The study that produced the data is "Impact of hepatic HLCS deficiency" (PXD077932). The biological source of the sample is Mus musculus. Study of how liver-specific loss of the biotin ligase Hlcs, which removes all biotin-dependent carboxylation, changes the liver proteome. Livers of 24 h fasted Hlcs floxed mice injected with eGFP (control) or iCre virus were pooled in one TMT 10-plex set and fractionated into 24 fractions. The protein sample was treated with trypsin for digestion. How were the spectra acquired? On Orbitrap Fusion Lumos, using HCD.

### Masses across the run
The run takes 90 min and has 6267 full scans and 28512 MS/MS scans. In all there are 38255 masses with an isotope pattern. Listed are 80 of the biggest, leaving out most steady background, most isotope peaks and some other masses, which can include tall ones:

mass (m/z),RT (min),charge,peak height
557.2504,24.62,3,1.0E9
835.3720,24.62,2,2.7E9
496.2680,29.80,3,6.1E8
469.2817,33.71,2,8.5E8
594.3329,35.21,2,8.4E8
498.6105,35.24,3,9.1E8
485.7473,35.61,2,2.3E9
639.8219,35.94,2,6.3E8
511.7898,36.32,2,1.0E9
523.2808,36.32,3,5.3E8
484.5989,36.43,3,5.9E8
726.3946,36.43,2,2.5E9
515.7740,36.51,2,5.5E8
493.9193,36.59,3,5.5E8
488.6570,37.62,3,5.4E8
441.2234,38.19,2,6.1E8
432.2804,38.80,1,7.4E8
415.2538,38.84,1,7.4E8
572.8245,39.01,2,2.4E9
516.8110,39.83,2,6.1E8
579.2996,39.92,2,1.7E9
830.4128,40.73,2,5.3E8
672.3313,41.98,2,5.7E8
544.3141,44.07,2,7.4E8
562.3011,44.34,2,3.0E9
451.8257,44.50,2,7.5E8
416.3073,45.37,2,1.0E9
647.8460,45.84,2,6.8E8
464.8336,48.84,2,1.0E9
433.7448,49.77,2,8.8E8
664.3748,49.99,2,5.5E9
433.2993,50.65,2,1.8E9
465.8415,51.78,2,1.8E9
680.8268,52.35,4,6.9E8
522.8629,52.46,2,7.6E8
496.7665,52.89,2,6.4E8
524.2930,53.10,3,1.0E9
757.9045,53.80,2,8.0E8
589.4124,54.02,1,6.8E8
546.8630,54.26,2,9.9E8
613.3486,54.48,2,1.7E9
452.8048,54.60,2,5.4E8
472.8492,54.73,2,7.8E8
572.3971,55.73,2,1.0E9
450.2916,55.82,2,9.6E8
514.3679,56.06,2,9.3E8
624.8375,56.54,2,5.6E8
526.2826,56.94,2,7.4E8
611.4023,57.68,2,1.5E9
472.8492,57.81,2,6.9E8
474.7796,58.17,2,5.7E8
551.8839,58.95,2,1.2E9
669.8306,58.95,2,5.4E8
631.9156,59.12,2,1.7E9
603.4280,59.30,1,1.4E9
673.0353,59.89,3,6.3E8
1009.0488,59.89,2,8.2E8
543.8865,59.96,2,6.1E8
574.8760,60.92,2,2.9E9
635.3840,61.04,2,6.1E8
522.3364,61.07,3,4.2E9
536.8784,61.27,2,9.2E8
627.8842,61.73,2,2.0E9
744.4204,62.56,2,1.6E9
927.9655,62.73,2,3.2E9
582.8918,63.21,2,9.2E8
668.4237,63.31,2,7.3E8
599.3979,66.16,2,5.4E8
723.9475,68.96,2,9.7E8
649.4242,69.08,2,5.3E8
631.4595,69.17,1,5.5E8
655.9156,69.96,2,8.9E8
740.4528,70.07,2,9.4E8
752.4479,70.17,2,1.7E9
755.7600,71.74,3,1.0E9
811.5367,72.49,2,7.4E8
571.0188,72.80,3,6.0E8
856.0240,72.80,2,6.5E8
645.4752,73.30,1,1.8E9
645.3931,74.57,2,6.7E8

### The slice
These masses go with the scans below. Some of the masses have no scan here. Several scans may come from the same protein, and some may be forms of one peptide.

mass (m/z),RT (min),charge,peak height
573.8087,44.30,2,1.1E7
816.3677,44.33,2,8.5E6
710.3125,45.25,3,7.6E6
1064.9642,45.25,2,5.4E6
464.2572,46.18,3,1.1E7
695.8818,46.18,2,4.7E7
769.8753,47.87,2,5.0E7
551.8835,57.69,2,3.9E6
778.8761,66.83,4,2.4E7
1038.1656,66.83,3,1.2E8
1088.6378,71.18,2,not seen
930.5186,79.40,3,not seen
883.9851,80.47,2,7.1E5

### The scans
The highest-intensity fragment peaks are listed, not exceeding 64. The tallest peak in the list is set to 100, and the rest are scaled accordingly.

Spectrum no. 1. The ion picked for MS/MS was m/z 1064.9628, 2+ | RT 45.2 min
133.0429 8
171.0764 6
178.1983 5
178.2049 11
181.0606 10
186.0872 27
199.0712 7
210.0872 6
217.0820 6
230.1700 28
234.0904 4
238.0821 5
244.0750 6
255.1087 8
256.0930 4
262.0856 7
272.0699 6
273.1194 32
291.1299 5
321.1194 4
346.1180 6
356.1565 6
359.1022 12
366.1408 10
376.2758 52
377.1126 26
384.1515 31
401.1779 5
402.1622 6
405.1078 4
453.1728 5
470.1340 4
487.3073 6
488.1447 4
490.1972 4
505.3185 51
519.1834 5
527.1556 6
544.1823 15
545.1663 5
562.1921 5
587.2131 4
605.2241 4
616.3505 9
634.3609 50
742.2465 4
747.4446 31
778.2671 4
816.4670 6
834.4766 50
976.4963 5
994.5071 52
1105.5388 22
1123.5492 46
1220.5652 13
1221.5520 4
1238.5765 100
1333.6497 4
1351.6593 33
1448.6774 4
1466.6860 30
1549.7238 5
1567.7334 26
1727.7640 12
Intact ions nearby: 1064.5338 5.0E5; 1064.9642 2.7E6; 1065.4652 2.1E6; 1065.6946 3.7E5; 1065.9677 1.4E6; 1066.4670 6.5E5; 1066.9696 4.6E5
Putative IDs:
1. ESGQC(cam)TDIDEC(cam)SLEEK(tmt) | high, 99%
Protein: Protein disulfide isomerase Creld2 (Creld2, Q9CYA0)
Peak labels: 133.0429: imm. C(cam), 186.0872: internal-GQ, 199.0712: b2-H2O, 217.0820: b2, 230.1700: cleaved tag, 234.0904: internal-C(cam)T-CO, 244.0750: internal-C(cam)T-H2O, 255.1087: internal-SGQ-H2O, 256.0930: b3-H2O, 262.0856: internal-C(cam)T, 273.1194: internal-SGQ, 346.1180: internal-GQC(cam), 359.1022: internal-C(cam)TD-H2O, 376.2758: y1, 377.1126: internal-C(cam)TD, 384.1515: b4-H2O, 402.1622: b4, 405.1078: internal-DEC(cam), 487.3073: y2-H2O, 490.1972: internal-C(cam)TDI, 505.3185: y2, 544.1823: b5-H2O, 545.1663: b5-NH3, 562.1921: b5, 616.3505: y3-H2O, 634.3609: y3, 747.4446: y4, 778.2671: b7, 816.4670: y5-H2O, 834.4766: y5, 976.4963: y6-H2O, 994.5071: y6, 1105.5388: y7-H2O, 1123.5492: y7, 1220.5652: y8-H2O, 1221.5520: y8-NH3, 1238.5765: y8, 1333.6497: y9-H2O, 1351.6593: y9, 1448.6774: y10-H2O, 1466.6860: y10, 1549.7238: y11-H2O, 1567.7334: y11, 1727.7640: y12

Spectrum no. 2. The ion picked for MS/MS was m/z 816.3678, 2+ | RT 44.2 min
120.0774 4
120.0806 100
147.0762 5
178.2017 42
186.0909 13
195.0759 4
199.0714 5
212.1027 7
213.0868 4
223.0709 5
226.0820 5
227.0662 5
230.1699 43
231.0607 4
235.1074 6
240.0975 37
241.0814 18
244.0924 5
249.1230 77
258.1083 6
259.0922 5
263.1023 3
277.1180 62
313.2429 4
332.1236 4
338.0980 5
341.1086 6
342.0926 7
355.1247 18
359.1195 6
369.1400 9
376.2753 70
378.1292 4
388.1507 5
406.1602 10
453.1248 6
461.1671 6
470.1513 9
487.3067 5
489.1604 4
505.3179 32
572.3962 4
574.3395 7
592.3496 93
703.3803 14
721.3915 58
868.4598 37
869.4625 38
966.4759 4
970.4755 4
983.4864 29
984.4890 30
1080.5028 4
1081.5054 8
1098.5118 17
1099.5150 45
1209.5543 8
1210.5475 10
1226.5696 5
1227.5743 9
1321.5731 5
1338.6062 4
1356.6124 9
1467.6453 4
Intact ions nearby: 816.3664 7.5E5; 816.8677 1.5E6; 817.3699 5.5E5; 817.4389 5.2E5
Putative IDs:
1. FEEQDDFESEK(tmt) | high, 99%
Protein: Oxysterol-binding protein-related protein 8 (Osbpl8, B9EJ86)
Peak labels: 120.0806: imm. F, 230.1699: cleaved tag, 231.0607: internal-DD, 235.1074: internal-DF-CO, 240.0975: internal-EQ-H2O, 241.0814: internal-EE-H2O, 244.0924: internal-QD, 249.1230: a2, 258.1083: internal-EQ, 259.0922: internal-EE, 263.1023: internal-DF, 277.1180: b2, 359.1195: internal-QDD, 376.2753: y1, 378.1292: internal-DDF, 388.1507: b3-H2O, 406.1602: b3, 487.3067: y2-H2O, 505.3179: y2, 574.3395: y3-H2O, 592.3496: y3, 703.3803: y4-H2O, 721.3915: y4, 868.4598: y5, 869.4625: y5 13C, 983.4864: y6, 984.4890: y6 13C, 1080.5028: y7-H2O, 1098.5118: y7, 1209.5543: y8-NH3, 1210.5475: y8-NH3 13C, 1226.5696: y8

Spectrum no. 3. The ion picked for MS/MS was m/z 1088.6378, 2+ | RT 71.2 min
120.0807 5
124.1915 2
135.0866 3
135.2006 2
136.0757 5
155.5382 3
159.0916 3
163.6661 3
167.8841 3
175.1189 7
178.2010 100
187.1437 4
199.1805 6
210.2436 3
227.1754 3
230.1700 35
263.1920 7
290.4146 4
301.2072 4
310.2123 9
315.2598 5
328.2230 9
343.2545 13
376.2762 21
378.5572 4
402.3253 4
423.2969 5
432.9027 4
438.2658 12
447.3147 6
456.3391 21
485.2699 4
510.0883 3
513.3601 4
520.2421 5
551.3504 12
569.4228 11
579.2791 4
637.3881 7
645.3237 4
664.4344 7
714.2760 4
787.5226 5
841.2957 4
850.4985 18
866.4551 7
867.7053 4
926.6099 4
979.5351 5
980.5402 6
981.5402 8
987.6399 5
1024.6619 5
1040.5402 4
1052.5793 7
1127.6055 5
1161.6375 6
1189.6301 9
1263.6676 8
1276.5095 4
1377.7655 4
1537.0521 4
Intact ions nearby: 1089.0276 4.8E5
Putative IDs:
1. (tmt)-AHLLADMAHISGLVAAK(tmt) | high, 99%
Protein: Serine hydroxymethyltransferase, mitochondrial (Shmt2, Q9CZN7)
Peak labels: 230.1700: cleaved tag, 301.2072: b1, 376.2762: y1, 438.2658: b2, 447.3147: y2, 551.3504: b3, 664.4344: b4, 787.5226: y6, 850.4985: b6, 981.5402: b7, 987.6399: y8, 1052.5793: b8, 1161.6375: a9, 1189.6301: b9

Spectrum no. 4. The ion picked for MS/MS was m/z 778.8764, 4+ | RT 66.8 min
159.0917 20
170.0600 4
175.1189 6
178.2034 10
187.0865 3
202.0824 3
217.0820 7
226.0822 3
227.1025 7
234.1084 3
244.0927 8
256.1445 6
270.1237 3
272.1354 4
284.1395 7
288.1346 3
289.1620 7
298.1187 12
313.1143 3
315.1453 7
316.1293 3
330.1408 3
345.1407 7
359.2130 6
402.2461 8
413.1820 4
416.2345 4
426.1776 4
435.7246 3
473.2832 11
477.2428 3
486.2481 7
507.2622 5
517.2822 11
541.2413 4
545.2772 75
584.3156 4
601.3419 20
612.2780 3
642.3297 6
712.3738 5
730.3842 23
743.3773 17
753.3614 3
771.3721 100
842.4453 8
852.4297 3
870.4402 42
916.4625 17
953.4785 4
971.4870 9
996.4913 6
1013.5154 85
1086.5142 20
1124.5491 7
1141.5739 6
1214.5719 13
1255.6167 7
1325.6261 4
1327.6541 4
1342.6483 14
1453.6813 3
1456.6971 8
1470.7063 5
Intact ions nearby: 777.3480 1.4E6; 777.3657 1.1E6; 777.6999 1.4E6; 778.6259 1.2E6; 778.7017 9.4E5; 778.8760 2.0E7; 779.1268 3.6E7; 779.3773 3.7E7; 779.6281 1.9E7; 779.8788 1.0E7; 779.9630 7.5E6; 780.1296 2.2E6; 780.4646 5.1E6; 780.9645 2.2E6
Putative IDs:
1. (tmt)-EGEPEVTDQLEWQSNQPWEQALNR | high, 99%
Protein: Apolipoprotein E (Apoe, P08226)
Peak labels: 159.0917: imm. W, 175.1189: y1, 202.0824: internal-SN, 217.0820: internal-TD, 227.1025: internal-EP, 244.0927: internal-DQ, 256.1445: internal-PW-CO, 272.1354: y2-NH3, 284.1395: internal-PW, 288.1346: internal-EW-CO, 289.1620: y2, 298.1187: internal-EW-H2O, 315.1453: internal-WQ, 316.1293: internal-EW, 330.1408: internal-QSN, 345.1407: internal-TDQ, 359.2130: b1, 402.2461: y3, 413.1820: internal-PWE, 416.2345: b2, 473.2832: y4, 507.2622: y8 2+, 517.2822: a3, 541.2413: internal-QPWE, 545.2772: b3, 584.3156: y5-NH3, 601.3419: y5, 612.2780: internal-PWEQA, 642.3297: b4, 712.3738: y6-H2O, 730.3842: y6, 743.3773: a5, 753.3614: b5-H2O, 771.3721: b5, 842.4453: a6, 852.4297: b6-H2O, 870.4402: b6, 916.4625: y7, 953.4785: b7-H2O, 971.4870: b7, 996.4913: y8-NH3, 1013.5154: y8, 1086.5142: b8, 1124.5491: y9-NH3, 1141.5739: y9, 1214.5719: b9, 1255.6167: y10, 1325.6261: y11-NH3, 1327.6541: b10, 1342.6483: y11, 1453.6813: y12-NH3, 1456.6971: b11, 1470.7063: y12

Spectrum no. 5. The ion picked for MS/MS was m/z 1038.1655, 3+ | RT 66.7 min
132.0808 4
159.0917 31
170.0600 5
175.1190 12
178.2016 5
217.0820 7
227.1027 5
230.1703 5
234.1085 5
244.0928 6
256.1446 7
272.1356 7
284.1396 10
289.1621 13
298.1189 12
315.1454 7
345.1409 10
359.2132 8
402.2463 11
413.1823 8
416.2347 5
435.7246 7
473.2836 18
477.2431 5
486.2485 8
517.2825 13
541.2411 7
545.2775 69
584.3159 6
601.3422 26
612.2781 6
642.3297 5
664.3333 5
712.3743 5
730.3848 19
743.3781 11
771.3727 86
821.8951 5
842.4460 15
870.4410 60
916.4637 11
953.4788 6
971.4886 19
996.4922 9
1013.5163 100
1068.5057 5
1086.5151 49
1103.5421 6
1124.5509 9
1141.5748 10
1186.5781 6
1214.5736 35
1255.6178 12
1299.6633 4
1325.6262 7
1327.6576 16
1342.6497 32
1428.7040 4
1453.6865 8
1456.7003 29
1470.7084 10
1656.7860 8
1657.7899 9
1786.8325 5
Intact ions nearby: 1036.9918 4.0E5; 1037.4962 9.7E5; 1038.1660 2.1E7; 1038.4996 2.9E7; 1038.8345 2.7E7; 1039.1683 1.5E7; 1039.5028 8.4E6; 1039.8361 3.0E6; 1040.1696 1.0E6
Same neutral mass as scan 4, at another charge and at about the same time. Shared peaks include that scan's y5, y6, y7, y8, y9, y10, y11 and y12.
Putative IDs:
1. (tmt)-EGEPEVTDQLEWQSNQPWEQALNR | high, 99%
Protein: Apolipoprotein E (Apoe, P08226)
Peak labels: 159.0917: imm. W, 175.1190: y1, 217.0820: internal-TD, 227.1027: internal-EP, 230.1703: cleaved tag, 244.0928: internal-DQ, 256.1446: internal-PW-CO, 272.1356: y2-NH3, 284.1396: internal-PW, 289.1621: y2, 315.1454: internal-WQ, 345.1409: internal-TDQ, 359.2132: b1, 402.2463: y3, 413.1823: internal-PWE, 416.2347: b2, 473.2836: y4, 517.2825: a3, 541.2411: internal-QPWE, 545.2775: b3, 584.3159: y5-NH3, 601.3422: y5, 612.2781: internal-PWEQA, 642.3297: b4, 712.3743: y6-H2O, 730.3848: y6, 743.3781: a5, 771.3727: b5, 842.4460: a6, 870.4410: b6, 916.4637: y7, 953.4788: b7-H2O, 971.4886: b7, 996.4922: y8-NH3, 1013.5163: y8, 1068.5057: b8-H2O, 1086.5151: b8, 1124.5509: y9-NH3, 1141.5748: y9, 1186.5781: a9, 1214.5736: b9, 1255.6178: y10, 1299.6633: a10, 1325.6262: y11-NH3, 1327.6576: b10, 1342.6497: y11, 1428.7040: a11, 1453.6865: y12-NH3, 1456.7003: b11, 1470.7084: y12, 1656.7860: y13, 1657.7899: y13 13C

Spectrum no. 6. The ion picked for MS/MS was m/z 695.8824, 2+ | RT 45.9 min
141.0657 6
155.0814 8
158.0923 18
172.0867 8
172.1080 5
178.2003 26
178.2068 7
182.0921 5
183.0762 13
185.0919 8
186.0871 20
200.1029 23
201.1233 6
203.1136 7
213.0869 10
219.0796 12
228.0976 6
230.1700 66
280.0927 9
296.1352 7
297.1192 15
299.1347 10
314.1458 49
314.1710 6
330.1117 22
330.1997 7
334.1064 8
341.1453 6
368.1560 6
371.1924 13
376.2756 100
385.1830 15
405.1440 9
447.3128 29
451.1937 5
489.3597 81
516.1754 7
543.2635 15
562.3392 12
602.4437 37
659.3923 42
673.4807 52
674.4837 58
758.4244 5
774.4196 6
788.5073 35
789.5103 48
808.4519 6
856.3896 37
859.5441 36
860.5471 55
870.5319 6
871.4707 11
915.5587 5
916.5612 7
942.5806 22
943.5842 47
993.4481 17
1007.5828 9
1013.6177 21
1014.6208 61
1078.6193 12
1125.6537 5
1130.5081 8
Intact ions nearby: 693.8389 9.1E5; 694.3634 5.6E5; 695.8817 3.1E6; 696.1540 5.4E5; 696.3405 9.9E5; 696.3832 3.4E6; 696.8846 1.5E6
Putative IDs:
1. NAQAM(ox)ADALLK(tmt) | high, 99%
Protein: Serine hydroxymethyltransferase, mitochondrial (Shmt2, Q9CZN7)
Peak labels: 158.0923: a2, 186.0871: b2, 230.1700: cleaved tag, 296.1352: b3-H2O, 297.1192: b3-NH3, 314.1458: b3, 334.1064: internal-M(ox)AD, 368.1560: b4-NH3, 371.1924: internal-ADAL, 376.2756: y1, 385.1830: b4, 405.1440: internal-AM(ox)AD, 489.3597: y2, 602.4437: y3, 673.4807: y4, 788.5073: y5, 859.5441: y6, 942.5806: y7-CH4SO, 1013.6177: y8-CH4SO

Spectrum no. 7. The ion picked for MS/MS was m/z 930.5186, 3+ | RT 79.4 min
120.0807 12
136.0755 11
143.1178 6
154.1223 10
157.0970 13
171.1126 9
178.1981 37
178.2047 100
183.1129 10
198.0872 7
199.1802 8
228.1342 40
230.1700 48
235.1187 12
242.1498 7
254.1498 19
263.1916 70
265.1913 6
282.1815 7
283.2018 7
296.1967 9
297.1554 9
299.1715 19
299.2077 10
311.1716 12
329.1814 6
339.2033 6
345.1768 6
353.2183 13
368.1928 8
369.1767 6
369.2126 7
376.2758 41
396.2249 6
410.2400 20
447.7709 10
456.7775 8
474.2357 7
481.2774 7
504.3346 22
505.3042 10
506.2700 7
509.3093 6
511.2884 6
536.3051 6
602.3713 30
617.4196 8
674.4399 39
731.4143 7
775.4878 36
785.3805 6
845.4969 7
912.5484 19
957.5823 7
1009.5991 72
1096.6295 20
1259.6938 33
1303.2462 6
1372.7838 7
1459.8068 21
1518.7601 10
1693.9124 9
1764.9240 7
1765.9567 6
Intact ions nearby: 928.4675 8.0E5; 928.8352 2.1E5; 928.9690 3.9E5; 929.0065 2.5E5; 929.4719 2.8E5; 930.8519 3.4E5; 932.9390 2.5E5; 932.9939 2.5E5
Putative IDs:
1. VGAVASLIQSVASFSIYSPHTGIQK(tmt) | high, 98%
Protein: Carboxypeptidase Q (Cpq, Q9WVJ3)
Peak labels: 120.0807: imm. F, 136.0755: imm. Y, 143.1178: internal-AV-CO, 157.0970: b2, 171.1126: internal-AV, 228.1342: b3, 230.1700: cleaved tag, 235.1187: internal-PH, 242.1498: internal-IQ, 299.1715: internal-GIQ, 311.1716: internal-IQS-H2O, 329.1814: internal-IQS, 345.1768: internal-SVAS, 376.2758: y1, 447.7709: y6-H2O 2+, 456.7775: y6 2+, 504.3346: y2, 505.3042: y7 2+, 506.2700: internal-PHTGI, 617.4196: y3, 674.4399: y4, 775.4878: y5, 912.5484: y6, 1009.5991: y7, 1096.6295: b12, 1259.6938: y9, 1372.7838: y10, 1459.8068: y11, 1693.9124: b17

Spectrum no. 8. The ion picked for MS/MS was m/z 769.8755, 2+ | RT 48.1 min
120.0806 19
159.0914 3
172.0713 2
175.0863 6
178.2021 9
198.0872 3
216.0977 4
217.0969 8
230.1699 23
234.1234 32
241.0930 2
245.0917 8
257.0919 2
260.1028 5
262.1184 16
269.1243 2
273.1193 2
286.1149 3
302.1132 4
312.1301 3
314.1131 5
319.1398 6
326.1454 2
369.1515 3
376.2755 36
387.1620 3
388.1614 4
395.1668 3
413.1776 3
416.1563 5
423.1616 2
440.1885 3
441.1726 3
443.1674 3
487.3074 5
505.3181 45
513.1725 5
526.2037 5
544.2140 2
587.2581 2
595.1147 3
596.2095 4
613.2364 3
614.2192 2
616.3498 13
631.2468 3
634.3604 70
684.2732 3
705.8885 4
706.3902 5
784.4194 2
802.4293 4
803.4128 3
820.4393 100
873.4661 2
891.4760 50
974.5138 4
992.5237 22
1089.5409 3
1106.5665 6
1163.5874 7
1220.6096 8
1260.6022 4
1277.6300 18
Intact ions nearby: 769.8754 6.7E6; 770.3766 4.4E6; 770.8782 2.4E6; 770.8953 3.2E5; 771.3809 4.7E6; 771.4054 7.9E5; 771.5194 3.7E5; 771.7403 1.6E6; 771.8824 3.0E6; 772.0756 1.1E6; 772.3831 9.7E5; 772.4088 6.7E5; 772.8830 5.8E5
Putative IDs:
1. NFGGGNTAWEEK(tmt) | high, 99%
Protein: Protein disulfide isomerase Creld2 (Creld2, Q9CYA0)
Peak labels: 120.0806: imm. F, 159.0914: imm. W, 172.0713: internal-GN, 198.0872: internal-NT-H2O, 216.0977: internal-NT, 230.1699: cleaved tag, 234.1234: a2, 245.0917: b2-NH3, 262.1184: b2, 273.1193: internal-GNT, 286.1149: internal-GGGN, 302.1132: b3-NH3, 319.1398: b3, 376.2755: y1, 416.1563: b5-NH3, 487.3074: y2-H2O, 505.3181: y2, 616.3498: y3-H2O, 631.2468: b7-NH3, 634.3604: y3, 802.4293: y4-H2O, 803.4128: y4-NH3, 820.4393: y4, 873.4661: y5-H2O, 891.4760: y5, 974.5138: y6-H2O, 992.5237: y6, 1089.5409: y7-NH3, 1106.5665: y7, 1163.5874: y8, 1220.6096: y9, 1260.6022: y10-NH3, 1277.6300: y10

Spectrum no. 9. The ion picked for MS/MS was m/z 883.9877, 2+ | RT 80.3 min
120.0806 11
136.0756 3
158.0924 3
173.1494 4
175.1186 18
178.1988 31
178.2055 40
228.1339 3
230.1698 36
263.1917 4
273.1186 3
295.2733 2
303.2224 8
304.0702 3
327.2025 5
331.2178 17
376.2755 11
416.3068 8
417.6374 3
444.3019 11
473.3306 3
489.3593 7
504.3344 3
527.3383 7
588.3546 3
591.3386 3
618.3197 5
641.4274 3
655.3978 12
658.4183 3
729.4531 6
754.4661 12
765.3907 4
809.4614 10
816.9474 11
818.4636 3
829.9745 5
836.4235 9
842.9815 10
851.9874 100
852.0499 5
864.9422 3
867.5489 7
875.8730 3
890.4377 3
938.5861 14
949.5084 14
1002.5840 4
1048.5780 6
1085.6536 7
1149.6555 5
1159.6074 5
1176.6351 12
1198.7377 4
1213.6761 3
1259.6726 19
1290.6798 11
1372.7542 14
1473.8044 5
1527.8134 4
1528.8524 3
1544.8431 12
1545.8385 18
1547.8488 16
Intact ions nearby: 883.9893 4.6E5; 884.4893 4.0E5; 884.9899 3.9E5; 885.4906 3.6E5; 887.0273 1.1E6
Putative IDs:
1. (tmt)-TLM(ox)QVLAFLSQDR | high, 99%
Protein: NIF3-like protein 1 (Nif3l1, Q9EQ80)
Peak labels: 120.0806: imm. F, 158.0924: y1-NH3, 175.1186: y1, 230.1698: cleaved tag, 273.1186: y2-NH3, 303.2224: a1, 331.2178: b1, 416.3068: a2, 444.3019: b2, 527.3383: b3-CH4SO, 591.3386: b3, 618.3197: y5, 655.3978: b4-CH4SO, 754.4661: b5-CH4SO, 765.3907: y6, 818.4636: b5, 836.4235: y7, 851.9874: parent-CH4SO 2+, 867.5489: b6-CH4SO, 938.5861: b7-CH4SO, 949.5084: y8, 1002.5840: b7, 1048.5780: y9, 1085.6536: b8-CH4SO, 1149.6555: b8, 1159.6074: y10-NH3, 1176.6351: y10, 1198.7377: b9-CH4SO, 1259.6726: y11-CH4SO, 1372.7542: y12-CH4SO, 1528.8524: b12-CH4SO

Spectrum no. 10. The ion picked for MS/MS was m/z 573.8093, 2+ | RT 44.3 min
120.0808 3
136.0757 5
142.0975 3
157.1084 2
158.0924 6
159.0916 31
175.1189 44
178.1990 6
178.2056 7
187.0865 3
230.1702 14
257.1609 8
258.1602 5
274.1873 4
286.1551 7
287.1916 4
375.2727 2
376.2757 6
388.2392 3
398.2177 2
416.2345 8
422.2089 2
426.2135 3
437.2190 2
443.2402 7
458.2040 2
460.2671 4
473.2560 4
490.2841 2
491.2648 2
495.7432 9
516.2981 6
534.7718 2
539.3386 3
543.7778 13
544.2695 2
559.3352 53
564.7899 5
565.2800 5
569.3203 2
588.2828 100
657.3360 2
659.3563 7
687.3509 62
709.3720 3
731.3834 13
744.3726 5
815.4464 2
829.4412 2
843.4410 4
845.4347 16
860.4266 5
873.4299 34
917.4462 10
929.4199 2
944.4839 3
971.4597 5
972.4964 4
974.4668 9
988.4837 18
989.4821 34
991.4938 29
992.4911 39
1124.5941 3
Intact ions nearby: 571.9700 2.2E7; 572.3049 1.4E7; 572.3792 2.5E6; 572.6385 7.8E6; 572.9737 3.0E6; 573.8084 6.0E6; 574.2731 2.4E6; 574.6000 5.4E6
Putative IDs:
1. (tmt)-GEGDVWVR | high, 99%
Protein: Mothers against decapentaplegic homolog 4 (Smad4, P97471)
Peak labels: 157.1084: y1-H2O, 158.0924: y1-NH3, 159.0916: imm. W, 175.1189: y1, 230.1702: cleaved tag, 257.1609: y2-NH3, 258.1602: internal-VW-CO, 274.1873: y2, 286.1551: internal-VW, 287.1916: b1, 388.2392: a2, 416.2345: b2, 443.2402: y3-NH3, 458.2040: internal-GDVW, 460.2671: y3, 473.2560: b3, 559.3352: y4, 588.2828: b4, 657.3360: y5-NH3, 659.3563: a5, 687.3509: b5, 731.3834: y6, 845.4347: a6, 860.4266: y7, 873.4299: b6, 972.4964: b7

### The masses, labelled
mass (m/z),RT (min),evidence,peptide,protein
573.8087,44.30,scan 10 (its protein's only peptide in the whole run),(tmt)-GEGDVWVR,Smad4 (rests on one peptide)
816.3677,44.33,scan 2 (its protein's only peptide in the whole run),FEEQDDFESEK(tmt),Osbpl8 (rests on one peptide)
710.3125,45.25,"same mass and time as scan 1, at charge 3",ESGQC(cam)TDIDEC(cam)SLEEK(tmt),Creld2
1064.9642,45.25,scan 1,ESGQC(cam)TDIDEC(cam)SLEEK(tmt),Creld2
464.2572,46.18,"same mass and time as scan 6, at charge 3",NAQAM(ox)ADALLK(tmt),Shmt2
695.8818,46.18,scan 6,NAQAM(ox)ADALLK(tmt),Shmt2
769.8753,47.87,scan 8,NFGGGNTAWEEK(tmt),Creld2
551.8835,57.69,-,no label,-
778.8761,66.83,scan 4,(tmt)-EGEPEVTDQLEWQSNQPWEQALNR,Apoe
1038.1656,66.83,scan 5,(tmt)-EGEPEVTDQLEWQSNQPWEQALNR,Apoe
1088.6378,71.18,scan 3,(tmt)-AHLLADMAHISGLVAAK(tmt),Shmt2
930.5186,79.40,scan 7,VGAVASLIQSVASFSIYSPHTGIQK(tmt),Cpq
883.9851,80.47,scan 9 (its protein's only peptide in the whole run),(tmt)-TLM(ox)QVLAFLSQDR,Nif3l1 (rests on one peptide)

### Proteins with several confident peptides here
- Scans 1 and 8: 2 peptides of Protein disulfide isomerase Creld2 (Creld2, Q9CYA0). These scans cover residues 50-61 and 282-297 of its 350 residues.
- Scans 3 and 6: 2 peptides of Serine hydroxymethyltransferase, mitochondrial (Shmt2, Q9CZN7). These scans cover residues 246-262 and 357-367 of its 504 residues.